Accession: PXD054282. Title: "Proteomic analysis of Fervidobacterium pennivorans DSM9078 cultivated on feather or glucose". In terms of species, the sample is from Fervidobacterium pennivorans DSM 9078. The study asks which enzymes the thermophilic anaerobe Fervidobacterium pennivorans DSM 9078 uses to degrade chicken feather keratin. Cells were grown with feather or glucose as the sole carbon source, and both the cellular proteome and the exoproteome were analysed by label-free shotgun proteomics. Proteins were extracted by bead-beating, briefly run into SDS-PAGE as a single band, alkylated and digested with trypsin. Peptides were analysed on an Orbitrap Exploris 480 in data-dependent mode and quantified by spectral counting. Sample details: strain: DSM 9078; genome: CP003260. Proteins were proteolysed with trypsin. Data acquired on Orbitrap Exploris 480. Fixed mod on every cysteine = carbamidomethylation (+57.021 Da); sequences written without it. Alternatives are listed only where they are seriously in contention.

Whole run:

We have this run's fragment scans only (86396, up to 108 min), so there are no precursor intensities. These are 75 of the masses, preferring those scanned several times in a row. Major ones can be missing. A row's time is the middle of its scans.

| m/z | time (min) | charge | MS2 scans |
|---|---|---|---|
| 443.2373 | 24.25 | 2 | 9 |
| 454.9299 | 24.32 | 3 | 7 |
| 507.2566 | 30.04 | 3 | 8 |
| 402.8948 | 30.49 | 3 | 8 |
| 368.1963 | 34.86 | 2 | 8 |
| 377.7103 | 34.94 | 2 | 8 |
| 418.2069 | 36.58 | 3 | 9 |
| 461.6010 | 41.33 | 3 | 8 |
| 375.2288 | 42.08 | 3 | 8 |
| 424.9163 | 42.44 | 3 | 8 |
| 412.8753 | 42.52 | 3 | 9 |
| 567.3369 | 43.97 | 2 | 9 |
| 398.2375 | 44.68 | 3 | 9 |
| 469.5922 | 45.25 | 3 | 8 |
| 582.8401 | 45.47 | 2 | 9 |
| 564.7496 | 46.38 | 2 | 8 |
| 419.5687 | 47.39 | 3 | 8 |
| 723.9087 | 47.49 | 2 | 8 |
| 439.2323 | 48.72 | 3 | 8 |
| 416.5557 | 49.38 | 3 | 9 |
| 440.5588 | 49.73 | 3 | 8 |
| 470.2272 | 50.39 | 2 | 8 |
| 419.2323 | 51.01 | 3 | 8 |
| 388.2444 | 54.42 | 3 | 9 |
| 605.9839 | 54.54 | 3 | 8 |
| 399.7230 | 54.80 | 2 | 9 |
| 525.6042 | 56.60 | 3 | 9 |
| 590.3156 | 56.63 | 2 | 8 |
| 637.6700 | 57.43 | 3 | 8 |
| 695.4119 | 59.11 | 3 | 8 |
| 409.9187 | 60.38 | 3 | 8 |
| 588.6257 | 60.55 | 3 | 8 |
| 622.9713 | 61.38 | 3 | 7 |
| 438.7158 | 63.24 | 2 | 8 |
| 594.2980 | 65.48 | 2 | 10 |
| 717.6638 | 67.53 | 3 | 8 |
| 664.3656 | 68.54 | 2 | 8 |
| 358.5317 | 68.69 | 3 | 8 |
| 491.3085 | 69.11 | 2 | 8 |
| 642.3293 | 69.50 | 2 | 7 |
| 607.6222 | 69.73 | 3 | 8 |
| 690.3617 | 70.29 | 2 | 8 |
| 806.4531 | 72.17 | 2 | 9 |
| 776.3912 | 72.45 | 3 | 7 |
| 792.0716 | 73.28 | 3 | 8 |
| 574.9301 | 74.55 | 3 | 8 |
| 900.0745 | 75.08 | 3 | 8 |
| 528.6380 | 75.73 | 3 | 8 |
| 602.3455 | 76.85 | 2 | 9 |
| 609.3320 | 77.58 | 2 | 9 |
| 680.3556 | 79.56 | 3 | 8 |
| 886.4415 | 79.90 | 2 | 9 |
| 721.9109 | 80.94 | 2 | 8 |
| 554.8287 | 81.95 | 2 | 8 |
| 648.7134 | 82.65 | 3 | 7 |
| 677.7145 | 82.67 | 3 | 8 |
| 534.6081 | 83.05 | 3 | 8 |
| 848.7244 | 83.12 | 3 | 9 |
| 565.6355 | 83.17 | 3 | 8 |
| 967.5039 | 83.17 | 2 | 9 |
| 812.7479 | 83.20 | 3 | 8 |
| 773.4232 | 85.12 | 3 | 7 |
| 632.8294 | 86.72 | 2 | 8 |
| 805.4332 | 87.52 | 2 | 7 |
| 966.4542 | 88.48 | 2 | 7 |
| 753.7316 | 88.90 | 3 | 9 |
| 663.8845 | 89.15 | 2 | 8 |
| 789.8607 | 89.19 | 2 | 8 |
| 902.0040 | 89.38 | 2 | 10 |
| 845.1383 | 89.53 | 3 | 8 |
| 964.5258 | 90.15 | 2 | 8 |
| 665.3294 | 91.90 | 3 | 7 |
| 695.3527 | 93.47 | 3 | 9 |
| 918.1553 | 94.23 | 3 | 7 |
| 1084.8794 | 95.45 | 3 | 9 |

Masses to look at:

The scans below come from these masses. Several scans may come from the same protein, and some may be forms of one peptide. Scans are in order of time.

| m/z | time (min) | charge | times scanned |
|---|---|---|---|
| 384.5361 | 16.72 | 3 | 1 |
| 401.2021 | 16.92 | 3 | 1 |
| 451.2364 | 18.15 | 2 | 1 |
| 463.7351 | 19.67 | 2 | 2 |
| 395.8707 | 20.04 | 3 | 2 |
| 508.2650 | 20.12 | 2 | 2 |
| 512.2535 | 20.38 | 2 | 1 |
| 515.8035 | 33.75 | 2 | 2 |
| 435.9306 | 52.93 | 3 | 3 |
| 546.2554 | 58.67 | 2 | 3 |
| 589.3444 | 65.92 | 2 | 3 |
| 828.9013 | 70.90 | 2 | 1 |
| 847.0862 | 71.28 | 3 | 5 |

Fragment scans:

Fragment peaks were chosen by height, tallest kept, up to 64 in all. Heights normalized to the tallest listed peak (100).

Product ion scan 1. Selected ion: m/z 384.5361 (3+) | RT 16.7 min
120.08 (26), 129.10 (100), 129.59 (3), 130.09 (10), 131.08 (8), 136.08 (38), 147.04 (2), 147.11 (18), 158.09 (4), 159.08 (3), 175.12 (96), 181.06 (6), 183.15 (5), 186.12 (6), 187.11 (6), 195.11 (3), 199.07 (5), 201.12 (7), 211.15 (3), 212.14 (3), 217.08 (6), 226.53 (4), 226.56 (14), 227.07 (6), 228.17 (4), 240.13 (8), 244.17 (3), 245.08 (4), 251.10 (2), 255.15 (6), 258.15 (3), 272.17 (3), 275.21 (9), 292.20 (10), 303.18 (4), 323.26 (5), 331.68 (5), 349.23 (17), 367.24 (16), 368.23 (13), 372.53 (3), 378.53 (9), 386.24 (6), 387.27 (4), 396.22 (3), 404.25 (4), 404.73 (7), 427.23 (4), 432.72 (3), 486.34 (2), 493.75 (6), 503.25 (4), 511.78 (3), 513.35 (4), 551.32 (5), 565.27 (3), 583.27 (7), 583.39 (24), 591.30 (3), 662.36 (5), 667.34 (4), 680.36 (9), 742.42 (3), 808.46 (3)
Suggested sequence: EDVKEFEKK, very high
Protein: PpiC domain-containing protein (Ferpe_1476, H9UDF2)
What each peak is:
- 120.08: imm. F
- 129.10: y1-H2O+
- 129.59: y2-NH3++
- 130.09: y1-NH3+
- 147.11: y1+
- 217.08: a2+
- 227.07: b2-H2O+
- 245.08: b2+
- 275.21: y2+
- 303.18: y7+++
- 331.68: y5-H2O++
- 378.53: parent-H2O+++
- 386.24: y3-H2O+
- 396.22: y6-NH3++
- 404.25: y3+
- 404.73: y6++
- 503.25: b8++
- 511.78: y8++
- 551.32: y4+
- 583.27: b5-H2O+
- 662.36: y5-H2O+
- 680.36: y5+
- 808.46: y6+

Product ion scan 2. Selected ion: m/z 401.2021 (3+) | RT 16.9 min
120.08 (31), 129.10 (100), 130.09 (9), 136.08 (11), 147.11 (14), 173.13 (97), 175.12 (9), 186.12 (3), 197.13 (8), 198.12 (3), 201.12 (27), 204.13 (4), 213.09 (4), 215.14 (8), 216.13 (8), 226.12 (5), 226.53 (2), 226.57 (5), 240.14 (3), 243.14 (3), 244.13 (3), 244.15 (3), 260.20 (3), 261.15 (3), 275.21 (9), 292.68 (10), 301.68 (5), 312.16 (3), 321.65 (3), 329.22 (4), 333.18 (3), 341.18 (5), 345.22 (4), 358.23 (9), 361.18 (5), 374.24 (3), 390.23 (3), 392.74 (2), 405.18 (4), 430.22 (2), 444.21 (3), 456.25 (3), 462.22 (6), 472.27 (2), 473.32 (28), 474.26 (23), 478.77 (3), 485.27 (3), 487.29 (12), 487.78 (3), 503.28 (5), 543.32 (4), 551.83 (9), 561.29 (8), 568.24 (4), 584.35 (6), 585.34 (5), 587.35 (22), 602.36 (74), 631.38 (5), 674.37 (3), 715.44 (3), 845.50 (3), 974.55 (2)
Suggested sequence: M[Oxidation]KEYFPDKK, high
Protein: PpiC domain-containing protein (Ferpe_1476, H9UDF2)
What each peak is:
- 120.08: imm. F
- 129.10: y1-H2O+
- 130.09: y1-NH3+
- 136.08: imm. Y
- 147.11: y1+
- 244.15: y4++
- 275.21: y2+
- 341.18: b3-CH4SO+
- 390.23: y3+
- 405.18: b3+
- 487.29: y4+
- 568.24: b4+

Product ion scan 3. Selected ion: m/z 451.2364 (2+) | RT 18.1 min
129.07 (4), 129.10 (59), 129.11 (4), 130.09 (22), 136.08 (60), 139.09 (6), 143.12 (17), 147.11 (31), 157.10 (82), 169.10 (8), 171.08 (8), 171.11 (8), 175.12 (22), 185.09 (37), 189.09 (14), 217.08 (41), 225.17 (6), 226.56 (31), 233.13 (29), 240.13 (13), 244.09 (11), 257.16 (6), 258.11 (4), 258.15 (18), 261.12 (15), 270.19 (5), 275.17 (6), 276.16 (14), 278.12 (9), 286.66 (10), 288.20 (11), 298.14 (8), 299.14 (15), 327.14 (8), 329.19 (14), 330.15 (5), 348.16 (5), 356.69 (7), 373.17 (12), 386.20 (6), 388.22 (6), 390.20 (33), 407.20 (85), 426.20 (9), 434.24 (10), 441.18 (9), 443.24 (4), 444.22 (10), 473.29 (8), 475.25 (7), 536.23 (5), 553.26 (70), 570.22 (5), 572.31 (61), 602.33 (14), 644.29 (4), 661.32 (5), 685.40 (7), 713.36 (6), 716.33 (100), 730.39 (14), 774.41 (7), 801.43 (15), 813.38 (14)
Suggested sequence: TDIPAEQK, very high
Protein: PpiC domain-containing protein (Ferpe_1476, H9UDF2)
What each peak is:
- 129.10: y1-H2O+
- 130.09: y1-NH3+
- 147.11: y1+
- 189.09: a2+
- 217.08: b2+
- 257.16: y2-H2O+
- 258.15: y2-NH3+
- 275.17: y2+
- 286.66: y5++
- 386.20: y3-H2O+
- 475.25: y4+
- 572.31: y5+
- 685.40: y6+

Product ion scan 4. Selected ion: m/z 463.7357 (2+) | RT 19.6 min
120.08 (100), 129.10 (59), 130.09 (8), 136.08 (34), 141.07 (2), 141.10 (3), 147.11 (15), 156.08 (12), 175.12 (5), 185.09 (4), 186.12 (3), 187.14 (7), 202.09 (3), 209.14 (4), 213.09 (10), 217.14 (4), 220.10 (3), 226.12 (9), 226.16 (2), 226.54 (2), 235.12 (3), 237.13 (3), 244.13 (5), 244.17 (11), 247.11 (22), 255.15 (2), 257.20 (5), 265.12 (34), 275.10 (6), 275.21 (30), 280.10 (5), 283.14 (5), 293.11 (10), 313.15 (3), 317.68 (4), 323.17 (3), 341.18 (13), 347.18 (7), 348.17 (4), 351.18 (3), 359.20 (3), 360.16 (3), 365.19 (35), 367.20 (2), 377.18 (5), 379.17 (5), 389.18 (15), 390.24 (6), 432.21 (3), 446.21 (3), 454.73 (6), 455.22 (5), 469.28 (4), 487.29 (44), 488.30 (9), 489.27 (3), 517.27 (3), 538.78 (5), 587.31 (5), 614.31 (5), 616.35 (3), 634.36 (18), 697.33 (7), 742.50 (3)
Against scan 2, the neutral mass is about 275.13 Da lighter. Shared peaks include scan 2's y1+, y2+, y3+ and y4+. Shifted by that mass: that scan's b4+ to 293.11 (b2+ here).
Suggested sequence: EYFPDKK, very high
Protein: PpiC domain-containing protein (Ferpe_1476, H9UDF2)
What each peak is:
- 120.08: imm. F
- 129.10: y1-H2O+
- 130.09: y1-NH3+
- 136.08: imm. Y
- 147.11: y1+
- 185.09: internal PD-CO
- 213.09: internal PD
- 244.13: internal DK
- 257.20: y2-H2O+
- 265.12: a2+
- 275.10: b2-H2O+
- 275.21: y2+
- 293.11: b2+
- 317.68: y5++
- 341.18: internal PDK
- 360.16: internal FPD
- 390.24: y3+
- 454.73: parent-H2O++
- 455.22: parent-NH3++
- 469.28: y4-H2O+
- 487.29: y4+
- 616.35: y5-H2O+
- 634.36: y5+

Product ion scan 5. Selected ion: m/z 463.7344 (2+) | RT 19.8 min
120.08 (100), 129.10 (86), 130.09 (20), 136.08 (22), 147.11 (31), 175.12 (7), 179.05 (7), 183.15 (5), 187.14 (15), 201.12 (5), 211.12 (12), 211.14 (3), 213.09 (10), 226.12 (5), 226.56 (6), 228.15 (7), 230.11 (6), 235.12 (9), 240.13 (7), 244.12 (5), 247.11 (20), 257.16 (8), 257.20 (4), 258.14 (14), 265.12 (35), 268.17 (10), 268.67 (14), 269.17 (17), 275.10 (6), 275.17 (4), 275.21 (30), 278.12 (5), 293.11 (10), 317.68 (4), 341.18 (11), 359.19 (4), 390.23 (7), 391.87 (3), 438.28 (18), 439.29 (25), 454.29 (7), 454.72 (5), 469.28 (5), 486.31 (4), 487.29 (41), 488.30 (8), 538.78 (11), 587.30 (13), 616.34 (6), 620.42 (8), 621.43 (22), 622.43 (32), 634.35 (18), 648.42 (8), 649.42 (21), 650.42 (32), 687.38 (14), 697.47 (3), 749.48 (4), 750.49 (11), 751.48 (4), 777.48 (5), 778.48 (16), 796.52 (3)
The same precursor as scan 4 and at about the same time. The peaks in common include that scan's b2+, y1+, y2+, y3+, y4+, y5+ and y5++.
Suggested sequence: EYFPDKK, very high
Protein: PpiC domain-containing protein (Ferpe_1476, H9UDF2)
What each peak is:
- 120.08: imm. F
- 129.10: y1-H2O+
- 130.09: y1-NH3+
- 136.08: imm. Y
- 147.11: y1+
- 257.20: y2-H2O+
- 265.12: a2+
- 275.10: b2-H2O+
- 275.21: y2+
- 293.11: b2+
- 317.68: y5++
- 341.18: internal PDK
- 390.23: y3+
- 469.28: y4-H2O+
- 487.29: y4+
- 616.34: y5-H2O+
- 634.35: y5+

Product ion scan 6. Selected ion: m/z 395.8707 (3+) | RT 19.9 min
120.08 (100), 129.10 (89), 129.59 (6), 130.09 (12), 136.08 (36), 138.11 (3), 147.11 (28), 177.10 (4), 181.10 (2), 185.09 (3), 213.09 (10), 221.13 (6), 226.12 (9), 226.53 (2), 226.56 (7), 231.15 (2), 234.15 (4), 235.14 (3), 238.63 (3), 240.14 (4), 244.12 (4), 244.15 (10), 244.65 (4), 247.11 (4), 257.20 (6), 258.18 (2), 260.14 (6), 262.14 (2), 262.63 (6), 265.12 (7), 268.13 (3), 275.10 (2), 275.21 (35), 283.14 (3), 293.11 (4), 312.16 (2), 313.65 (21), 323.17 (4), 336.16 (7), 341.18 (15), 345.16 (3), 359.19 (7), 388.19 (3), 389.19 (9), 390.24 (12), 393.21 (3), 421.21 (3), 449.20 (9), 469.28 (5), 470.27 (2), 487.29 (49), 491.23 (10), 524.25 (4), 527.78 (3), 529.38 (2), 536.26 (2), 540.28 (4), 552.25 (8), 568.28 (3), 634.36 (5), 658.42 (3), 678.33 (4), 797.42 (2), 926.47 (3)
Against scan 2, this peptide measures about 15.99 Da lighter. Recurring here: that scan's y1+, y2+, y3+ and y4+. Moved by the same mass: that scan's b3+ to 389.19, b4+ to 552.25.
Suggested sequence: MKEYFPDKK, very high
Protein: PpiC domain-containing protein (Ferpe_1476, H9UDF2)
What each peak is:
- 120.08: imm. F
- 129.10: y1-H2O+
- 129.59: y2-NH3++
- 130.09: y1-NH3+
- 136.08: imm. Y
- 138.11: y2++
- 147.11: y1+
- 185.09: internal PD-CO
- 213.09: internal PD
- 235.14: y4-H2O++
- 257.20: y2-H2O+
- 258.18: y2-NH3+
- 260.14: b2+
- 265.12: internal EY-CO
- 275.10: internal EY-H2O
- 275.21: y2+
- 293.11: internal EY
- 341.18: internal PDK
- 389.19: b3+
- 390.24: y3+
- 421.21: internal KEY
- 469.28: y4-H2O+
- 487.29: y4+
- 524.25: a4+
- 527.78: y8++
- 552.25: b4+
- 568.28: internal KEYF
- 634.36: y5+
- 797.42: y6+
- 926.47: y7+

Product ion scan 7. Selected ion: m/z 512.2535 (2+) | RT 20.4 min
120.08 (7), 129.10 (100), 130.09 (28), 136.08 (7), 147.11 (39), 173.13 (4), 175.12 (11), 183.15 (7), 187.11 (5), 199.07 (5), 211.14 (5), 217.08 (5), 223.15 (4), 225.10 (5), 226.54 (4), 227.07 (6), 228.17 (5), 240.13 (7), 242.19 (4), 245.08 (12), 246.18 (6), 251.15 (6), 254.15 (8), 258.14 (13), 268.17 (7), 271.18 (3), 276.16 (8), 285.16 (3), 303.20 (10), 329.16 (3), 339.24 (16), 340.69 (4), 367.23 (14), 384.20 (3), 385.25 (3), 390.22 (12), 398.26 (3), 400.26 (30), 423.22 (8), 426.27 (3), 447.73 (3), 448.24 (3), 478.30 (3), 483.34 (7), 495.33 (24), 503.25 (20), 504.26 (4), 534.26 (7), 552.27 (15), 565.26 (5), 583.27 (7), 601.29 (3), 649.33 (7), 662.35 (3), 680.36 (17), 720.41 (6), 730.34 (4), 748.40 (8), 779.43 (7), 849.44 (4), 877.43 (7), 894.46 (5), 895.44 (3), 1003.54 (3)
Against scan 1, the neutral mass is about 128.09 Da lighter. The peaks in common include scan 1's b2+ and y1+. Moved by the same mass, divided by the ion's charge: scan 1's y3+ to 276.16 (y2+ here), y4+ to 423.22 (y3+ here), y5+ to 552.27 (y4+ here), y6+ to 680.36 (y5+ here), y6++ to 340.69 (y5++ here).
Suggested sequence: EDVKEFEK, very high
Protein: PpiC domain-containing protein (Ferpe_1476, H9UDF2)
What each peak is:
- 120.08: imm. F
- 129.10: y1-H2O+
- 130.09: y1-NH3+
- 147.11: y1+
- 217.08: a2+
- 227.07: b2-H2O+
- 245.08: b2+
- 258.14: y2-H2O+
- 276.16: y2+
- 340.69: y5++
- 390.22: y6++
- 423.22: y3+
- 447.73: y7++
- 503.25: parent-H2O++
- 534.26: y4-H2O+
- 552.27: y4+
- 583.27: b5-H2O+
- 601.29: b5+
- 662.35: y5-H2O+
- 680.36: y5+
- 730.34: b6-H2O+
- 779.43: y6+
- 877.43: y7-NH3+
- 894.46: y7+

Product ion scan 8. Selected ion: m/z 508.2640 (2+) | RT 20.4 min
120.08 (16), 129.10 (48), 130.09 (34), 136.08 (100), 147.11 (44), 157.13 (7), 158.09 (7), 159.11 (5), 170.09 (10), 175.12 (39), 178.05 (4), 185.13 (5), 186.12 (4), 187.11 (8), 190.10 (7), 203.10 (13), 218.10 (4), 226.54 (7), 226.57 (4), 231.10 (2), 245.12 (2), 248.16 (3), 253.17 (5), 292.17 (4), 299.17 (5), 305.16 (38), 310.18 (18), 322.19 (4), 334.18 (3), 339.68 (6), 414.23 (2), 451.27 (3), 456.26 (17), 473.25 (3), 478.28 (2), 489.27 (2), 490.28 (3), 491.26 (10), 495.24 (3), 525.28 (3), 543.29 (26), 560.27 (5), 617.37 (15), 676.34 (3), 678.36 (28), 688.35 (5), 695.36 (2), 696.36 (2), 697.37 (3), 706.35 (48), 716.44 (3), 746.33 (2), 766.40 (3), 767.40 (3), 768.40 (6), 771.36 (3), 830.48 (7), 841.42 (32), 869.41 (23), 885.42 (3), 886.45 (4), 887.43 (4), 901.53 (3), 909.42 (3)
Suggested sequence: IRADSYYK, very high
Protein: PpiC domain-containing protein (Ferpe_1476, H9UDF2)
What each peak is:
- 129.10: y1-H2O+
- 130.09: y1-NH3+
- 136.08: imm. Y
- 147.11: y1+
- 253.17: b2-NH3+
- 292.17: y2-H2O+
- 310.18: y2+
- 456.26: b4+
- 525.28: b5-H2O+
- 543.29: b5+
- 560.27: y4+
- 678.36: a6+
- 706.35: b6+
- 746.33: y6+
- 841.42: a7+
- 869.41: b7+
- 885.42: y7-NH3+
Probably mixed in: LANVSINRK (2+, m/z 507.81): b2+ 185.13, b3+ 299.17, y5+ 617.37, y6+ 716.44, y8+ 901.53

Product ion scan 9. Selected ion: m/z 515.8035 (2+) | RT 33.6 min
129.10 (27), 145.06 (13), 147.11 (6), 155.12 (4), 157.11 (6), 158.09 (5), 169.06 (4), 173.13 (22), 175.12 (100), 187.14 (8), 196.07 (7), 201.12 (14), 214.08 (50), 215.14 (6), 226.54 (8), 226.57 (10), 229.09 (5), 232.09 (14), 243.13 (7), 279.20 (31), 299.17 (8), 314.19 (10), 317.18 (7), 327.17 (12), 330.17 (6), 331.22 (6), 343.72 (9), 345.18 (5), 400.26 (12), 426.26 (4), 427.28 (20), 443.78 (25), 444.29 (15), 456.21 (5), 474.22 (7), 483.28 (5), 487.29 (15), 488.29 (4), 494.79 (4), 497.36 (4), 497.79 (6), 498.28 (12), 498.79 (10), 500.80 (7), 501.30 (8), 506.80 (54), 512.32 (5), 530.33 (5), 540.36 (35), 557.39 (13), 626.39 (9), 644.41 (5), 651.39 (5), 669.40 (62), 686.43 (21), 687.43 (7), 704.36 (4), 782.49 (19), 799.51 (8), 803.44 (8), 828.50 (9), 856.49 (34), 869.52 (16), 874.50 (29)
Suggested sequence: GSSLEILRR, very high
Protein: PpiC domain-containing protein (Ferpe_1476, H9UDF2)
What each peak is:
- 145.06: b2+
- 157.11: y1-H2O+
- 158.09: y1-NH3+
- 173.13: internal SL-CO
- 175.12: y1+
- 201.12: internal SL
- 214.08: b3-H2O+
- 215.14: internal LE-CO
- 232.09: b3+
- 243.13: internal LE
- 279.20: y4++
- 314.19: y2-NH3+
- 317.18: a4+
- 327.17: b4-H2O+
- 330.17: internal SLE
- 331.22: y2+
- 343.72: y5++
- 345.18: b4+
- 400.26: y6++
- 427.28: y3-NH3+
- 443.78: y7++
- 456.21: b5-H2O+
- 474.22: b5+
- 487.29: y8++
- 506.80: parent-H2O++
- 512.32: internal EILR
- 540.36: y4-NH3+
- 557.39: y4+
- 669.40: y5-NH3+
- 686.43: y5+
- 782.49: y6-NH3+
- 799.51: y6+
- 828.50: a8+
- 856.49: b8+
- 869.52: y7-NH3+

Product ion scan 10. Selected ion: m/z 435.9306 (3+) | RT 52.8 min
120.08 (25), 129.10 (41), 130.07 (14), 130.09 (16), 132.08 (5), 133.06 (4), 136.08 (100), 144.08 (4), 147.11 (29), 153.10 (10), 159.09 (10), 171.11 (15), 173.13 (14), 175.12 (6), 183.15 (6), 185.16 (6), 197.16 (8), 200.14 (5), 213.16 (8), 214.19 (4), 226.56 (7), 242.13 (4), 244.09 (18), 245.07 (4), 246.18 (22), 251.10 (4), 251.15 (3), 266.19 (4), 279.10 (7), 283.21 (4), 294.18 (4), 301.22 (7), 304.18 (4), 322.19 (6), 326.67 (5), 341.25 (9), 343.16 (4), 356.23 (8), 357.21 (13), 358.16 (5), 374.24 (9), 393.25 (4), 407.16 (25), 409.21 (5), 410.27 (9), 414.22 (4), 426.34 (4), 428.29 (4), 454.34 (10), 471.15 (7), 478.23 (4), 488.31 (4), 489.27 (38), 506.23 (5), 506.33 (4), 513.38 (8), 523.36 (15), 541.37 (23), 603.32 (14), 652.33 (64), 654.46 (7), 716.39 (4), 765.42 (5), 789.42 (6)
Suggested sequence: KIVLSIYDQVK, very high
Protein: PpiC domain-containing protein (Ferpe_1476, H9UDF2)
What each peak is:
- 129.10: y1-H2O+
- 130.09: y1-NH3+
- 136.08: imm. Y
- 147.11: y1+
- 185.16: internal IV-CO
- 213.16: internal IV
- 214.19: a2+
- 244.09: internal DQ
- 246.18: y2+
- 251.10: internal YD-CO
- 279.10: internal YD
- 326.67: y5++
- 341.25: b3+
- 343.16: internal DQV
- 356.23: y3-H2O+
- 357.21: y3-NH3+
- 374.24: y3+
- 407.16: internal YDQ
- 426.34: a4+
- 454.34: b4+
- 489.27: y4+
- 506.23: internal YDQV
- 513.38: a5+
- 523.36: b5-H2O+
- 541.37: b5+
- 652.33: y5+
- 654.46: b6+
- 765.42: y6+

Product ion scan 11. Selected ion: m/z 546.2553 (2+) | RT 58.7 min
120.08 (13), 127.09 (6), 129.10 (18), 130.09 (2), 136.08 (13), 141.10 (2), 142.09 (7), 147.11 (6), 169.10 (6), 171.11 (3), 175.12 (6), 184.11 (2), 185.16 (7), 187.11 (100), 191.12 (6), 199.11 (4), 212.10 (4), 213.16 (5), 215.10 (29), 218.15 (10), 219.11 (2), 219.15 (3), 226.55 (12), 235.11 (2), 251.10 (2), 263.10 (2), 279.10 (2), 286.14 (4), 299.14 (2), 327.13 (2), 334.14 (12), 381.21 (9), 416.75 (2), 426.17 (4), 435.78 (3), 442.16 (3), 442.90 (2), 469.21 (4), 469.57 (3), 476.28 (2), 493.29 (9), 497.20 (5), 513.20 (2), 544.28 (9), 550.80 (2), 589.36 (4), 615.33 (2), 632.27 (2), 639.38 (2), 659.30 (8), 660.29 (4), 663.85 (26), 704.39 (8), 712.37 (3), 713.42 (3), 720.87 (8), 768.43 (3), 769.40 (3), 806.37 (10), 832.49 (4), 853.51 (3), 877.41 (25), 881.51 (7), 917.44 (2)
Suggested sequence: DVAFDYYAK, very high
Protein: PpiC domain-containing protein (Ferpe_1476, H9UDF2)
What each peak is:
- 120.08: imm. F
- 129.10: y1-H2O+
- 130.09: y1-NH3+
- 136.08: imm. Y
- 147.11: y1+
- 171.11: internal VA
- 187.11: a2+
- 191.12: internal AF-CO
- 215.10: b2+
- 218.15: y2+
- 219.11: internal AF
- 235.11: internal YA
- 251.10: internal DY-CO
- 263.10: internal FD
- 279.10: internal DY
- 286.14: b3+
- 299.14: internal YY-CO
- 327.13: internal YY
- 334.14: internal AFD
- 381.21: y3+
- 426.17: internal FDY
- 442.16: internal DYY
- 497.20: internal AFDY
- 513.20: internal DYYA
- 544.28: y4+
- 659.30: y5+
- 806.37: y6+
- 877.41: y7+

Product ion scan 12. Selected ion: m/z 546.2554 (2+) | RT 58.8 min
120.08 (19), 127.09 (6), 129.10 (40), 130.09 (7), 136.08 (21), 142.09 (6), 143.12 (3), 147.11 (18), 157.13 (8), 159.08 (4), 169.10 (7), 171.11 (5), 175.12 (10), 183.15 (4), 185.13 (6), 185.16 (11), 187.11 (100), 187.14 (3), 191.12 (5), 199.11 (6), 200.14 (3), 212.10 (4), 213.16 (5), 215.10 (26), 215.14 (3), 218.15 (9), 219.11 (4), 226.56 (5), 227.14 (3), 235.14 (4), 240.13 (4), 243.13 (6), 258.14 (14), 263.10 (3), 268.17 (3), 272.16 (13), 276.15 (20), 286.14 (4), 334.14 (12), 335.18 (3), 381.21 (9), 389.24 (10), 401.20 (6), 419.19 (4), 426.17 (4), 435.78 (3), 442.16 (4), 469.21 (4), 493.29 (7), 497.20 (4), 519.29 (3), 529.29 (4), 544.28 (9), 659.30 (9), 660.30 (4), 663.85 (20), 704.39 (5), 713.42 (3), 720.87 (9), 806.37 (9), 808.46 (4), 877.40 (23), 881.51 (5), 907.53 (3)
Same precursor as scan 11 and at about the same time. The peaks in common include scan 11's b3+, y1+, y2+, y3+, y4+, y5+, y6+ and y7+.
Suggested sequence: DVAFDYYAK, very high
Protein: PpiC domain-containing protein (Ferpe_1476, H9UDF2)
What each peak is:
- 120.08: imm. F
- 129.10: y1-H2O+
- 130.09: y1-NH3+
- 136.08: imm. Y
- 143.12: internal VA-CO
- 147.11: y1+
- 171.11: internal VA
- 187.11: a2+
- 191.12: internal AF-CO
- 200.14: y2-H2O+
- 215.10: b2+
- 218.15: y2+
- 219.11: internal AF
- 258.14: a3+
- 263.10: internal FD
- 286.14: b3+
- 334.14: internal AFD
- 381.21: y3+
- 426.17: internal FDY
- 442.16: internal DYY
- 497.20: internal AFDY
- 544.28: y4+
- 659.30: y5+
- 806.37: y6+
- 877.40: y7+

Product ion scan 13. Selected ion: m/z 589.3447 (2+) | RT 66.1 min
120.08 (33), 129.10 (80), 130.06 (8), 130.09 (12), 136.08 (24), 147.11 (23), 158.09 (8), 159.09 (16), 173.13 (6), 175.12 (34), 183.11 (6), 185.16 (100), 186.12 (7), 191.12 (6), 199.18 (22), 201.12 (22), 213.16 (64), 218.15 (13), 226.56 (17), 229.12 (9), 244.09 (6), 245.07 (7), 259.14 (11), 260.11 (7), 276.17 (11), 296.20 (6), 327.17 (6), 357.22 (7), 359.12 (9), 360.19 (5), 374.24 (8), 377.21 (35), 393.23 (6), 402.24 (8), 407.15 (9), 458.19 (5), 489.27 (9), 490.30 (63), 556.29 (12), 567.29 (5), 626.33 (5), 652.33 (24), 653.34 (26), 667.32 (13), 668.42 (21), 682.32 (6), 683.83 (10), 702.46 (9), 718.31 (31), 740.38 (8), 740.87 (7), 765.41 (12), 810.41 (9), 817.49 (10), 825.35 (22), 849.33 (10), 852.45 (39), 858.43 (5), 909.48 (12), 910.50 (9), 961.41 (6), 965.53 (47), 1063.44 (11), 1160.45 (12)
Against scan 10, the neutral mass is about 128.10 Da lighter. The peaks in common include scan 10's y1+, y3+, y4+, y5+ and y6+. Moved by the same mass: scan 10's b3+ to 213.16 (b2+ here).
Suggested sequence: IVLSIYDQVK, very high
Protein: PpiC domain-containing protein (Ferpe_1476, H9UDF2)
What each peak is:
- 129.10: y1-H2O+
- 130.09: y1-NH3+
- 136.08: imm. Y
- 147.11: y1+
- 185.16: a2+
- 213.16: b2+
- 357.22: y3-NH3+
- 374.24: y3+
- 489.27: y4+
- 652.33: y5+
- 765.41: y6+
- 852.45: y7+
- 965.53: y8+

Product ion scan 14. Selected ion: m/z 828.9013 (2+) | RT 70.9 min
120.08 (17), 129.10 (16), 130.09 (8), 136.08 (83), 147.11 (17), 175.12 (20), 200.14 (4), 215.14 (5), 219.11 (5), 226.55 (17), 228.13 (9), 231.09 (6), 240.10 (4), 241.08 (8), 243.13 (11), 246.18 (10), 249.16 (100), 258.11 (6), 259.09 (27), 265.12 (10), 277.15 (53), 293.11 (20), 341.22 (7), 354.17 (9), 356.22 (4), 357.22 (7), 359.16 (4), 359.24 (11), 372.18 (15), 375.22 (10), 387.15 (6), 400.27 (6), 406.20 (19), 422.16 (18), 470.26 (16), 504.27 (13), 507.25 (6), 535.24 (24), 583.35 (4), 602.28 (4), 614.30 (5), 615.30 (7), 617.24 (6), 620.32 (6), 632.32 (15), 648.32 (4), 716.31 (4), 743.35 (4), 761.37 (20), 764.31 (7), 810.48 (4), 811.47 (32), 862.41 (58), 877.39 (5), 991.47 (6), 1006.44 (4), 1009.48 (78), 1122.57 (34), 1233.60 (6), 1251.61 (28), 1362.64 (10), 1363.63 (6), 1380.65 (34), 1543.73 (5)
Suggested sequence: LYEELFTEQEEVK, very high
Protein: PpiC domain-containing protein (Ferpe_1476, H9UDF2)
What each peak is:
- 120.08: imm. F
- 129.10: y1-H2O+
- 130.09: y1-NH3+
- 136.08: imm. Y
- 147.11: y1+
- 215.14: internal EL-CO
- 240.10: internal EQ-H2O
- 241.08: internal EE-H2O
- 243.13: internal EL
- 246.18: y2+
- 249.16: a2+
- 258.11: internal EQ
- 259.09: internal EE
- 265.12: internal YE-CO
- 277.15: b2+
- 293.11: internal YE
- 354.17: internal EEL-H2O
- 357.22: y3-H2O+
- 359.16: internal TEQ
- 372.18: internal EEL
- 375.22: y3+
- 406.20: b3+
- 422.16: internal YEE
- 504.27: y4+
- 507.25: a4+
- 535.24: b4+
- 615.30: y5-NH3+
- 632.32: y5+
- 648.32: b5+
- 743.35: y6-H2O+
- 761.37: y6+
- 862.41: y7+
- 991.47: y8-H2O+
- 1009.48: y8+
- 1122.57: y9+
- 1233.60: y10-H2O+
- 1251.61: y10+
- 1362.64: y11-H2O+
- 1363.63: y11-NH3+
- 1380.65: y11+
- 1543.73: y12+

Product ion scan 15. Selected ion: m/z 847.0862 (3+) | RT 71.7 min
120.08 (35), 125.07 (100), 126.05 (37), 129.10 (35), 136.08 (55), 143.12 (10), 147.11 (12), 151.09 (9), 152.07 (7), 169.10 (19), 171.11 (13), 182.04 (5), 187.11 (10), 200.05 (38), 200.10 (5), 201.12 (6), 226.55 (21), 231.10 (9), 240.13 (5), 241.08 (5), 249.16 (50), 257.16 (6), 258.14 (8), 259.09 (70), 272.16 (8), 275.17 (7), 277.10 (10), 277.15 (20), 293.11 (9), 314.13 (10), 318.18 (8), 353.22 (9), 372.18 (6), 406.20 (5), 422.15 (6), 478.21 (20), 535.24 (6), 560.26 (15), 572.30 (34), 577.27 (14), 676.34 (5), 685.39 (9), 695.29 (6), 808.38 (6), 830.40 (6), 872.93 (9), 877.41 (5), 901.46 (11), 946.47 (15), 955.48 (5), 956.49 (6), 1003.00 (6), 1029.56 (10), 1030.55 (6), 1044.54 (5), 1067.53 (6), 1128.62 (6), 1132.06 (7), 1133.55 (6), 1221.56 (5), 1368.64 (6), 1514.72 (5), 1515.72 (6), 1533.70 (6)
Relative to scan 14, the neutral mass is about 882.45 Da heavier. The peaks in common include scan 14's b2+, b3+, b4+ and y1+. Moved by the same mass: scan 14's y2+ to 1128.62 (y10+ here).
Suggested sequence: LYEELFTEQEEVKTDIPAEQK, very high
Protein: PpiC domain-containing protein (Ferpe_1476, H9UDF2)
What each peak is:
- 120.08: imm. F
- 129.10: y1-H2O+
- 136.08: imm. Y
- 147.11: y1+
- 249.16: a2+
- 257.16: y2-H2O+
- 258.14: y2-NH3+
- 275.17: y2+
- 277.15: b2+
- 372.18: internal EEL
- 406.20: b3+
- 535.24: b4+
- 572.30: y5+
- 685.39: y6+
- 872.93: y15++
- 901.46: y8+
- 946.47: y16++
- 1003.00: y17++
- 1029.56: y9+
- 1067.53: y18++
- 1128.62: y10+
- 1132.06: y19++

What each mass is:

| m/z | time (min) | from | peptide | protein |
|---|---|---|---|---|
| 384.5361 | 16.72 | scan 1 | EDVKEFEKK | PpiC domain-containing protein (H9UDF2) |
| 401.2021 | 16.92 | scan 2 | M[Oxidation]KEYFPDKK | PpiC domain-containing protein (H9UDF2) |
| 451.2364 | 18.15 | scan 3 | TDIPAEQK | PpiC domain-containing protein (H9UDF2) |
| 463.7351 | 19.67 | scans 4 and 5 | EYFPDKK | PpiC domain-containing protein (H9UDF2) |
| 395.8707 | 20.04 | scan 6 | MKEYFPDKK | PpiC domain-containing protein (H9UDF2) |
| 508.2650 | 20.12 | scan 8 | IRADSYYK | PpiC domain-containing protein (H9UDF2) |
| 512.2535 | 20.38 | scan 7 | EDVKEFEK | PpiC domain-containing protein (H9UDF2) |
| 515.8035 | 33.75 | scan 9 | GSSLEILRR | PpiC domain-containing protein (H9UDF2) |
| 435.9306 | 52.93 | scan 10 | KIVLSIYDQVK | PpiC domain-containing protein (H9UDF2) |
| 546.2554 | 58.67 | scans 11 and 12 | DVAFDYYAK | PpiC domain-containing protein (H9UDF2) |
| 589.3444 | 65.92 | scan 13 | IVLSIYDQVK | PpiC domain-containing protein (H9UDF2) |
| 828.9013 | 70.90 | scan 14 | LYEELFTEQEEVK | PpiC domain-containing protein (H9UDF2) |
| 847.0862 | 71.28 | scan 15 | LYEELFTEQEEVKTDIPAEQK | PpiC domain-containing protein (H9UDF2) |

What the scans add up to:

- Scans 1, 2, 3, 4, 5, 6, 7, 8, 9, 10, 11, 12, 13, 14 and 15: 12 peptides of PpiC domain-containing protein (Ferpe_1476, H9UDF2). These scans cover residues 360-380, 403-448 and 489-496 of its 571 residues.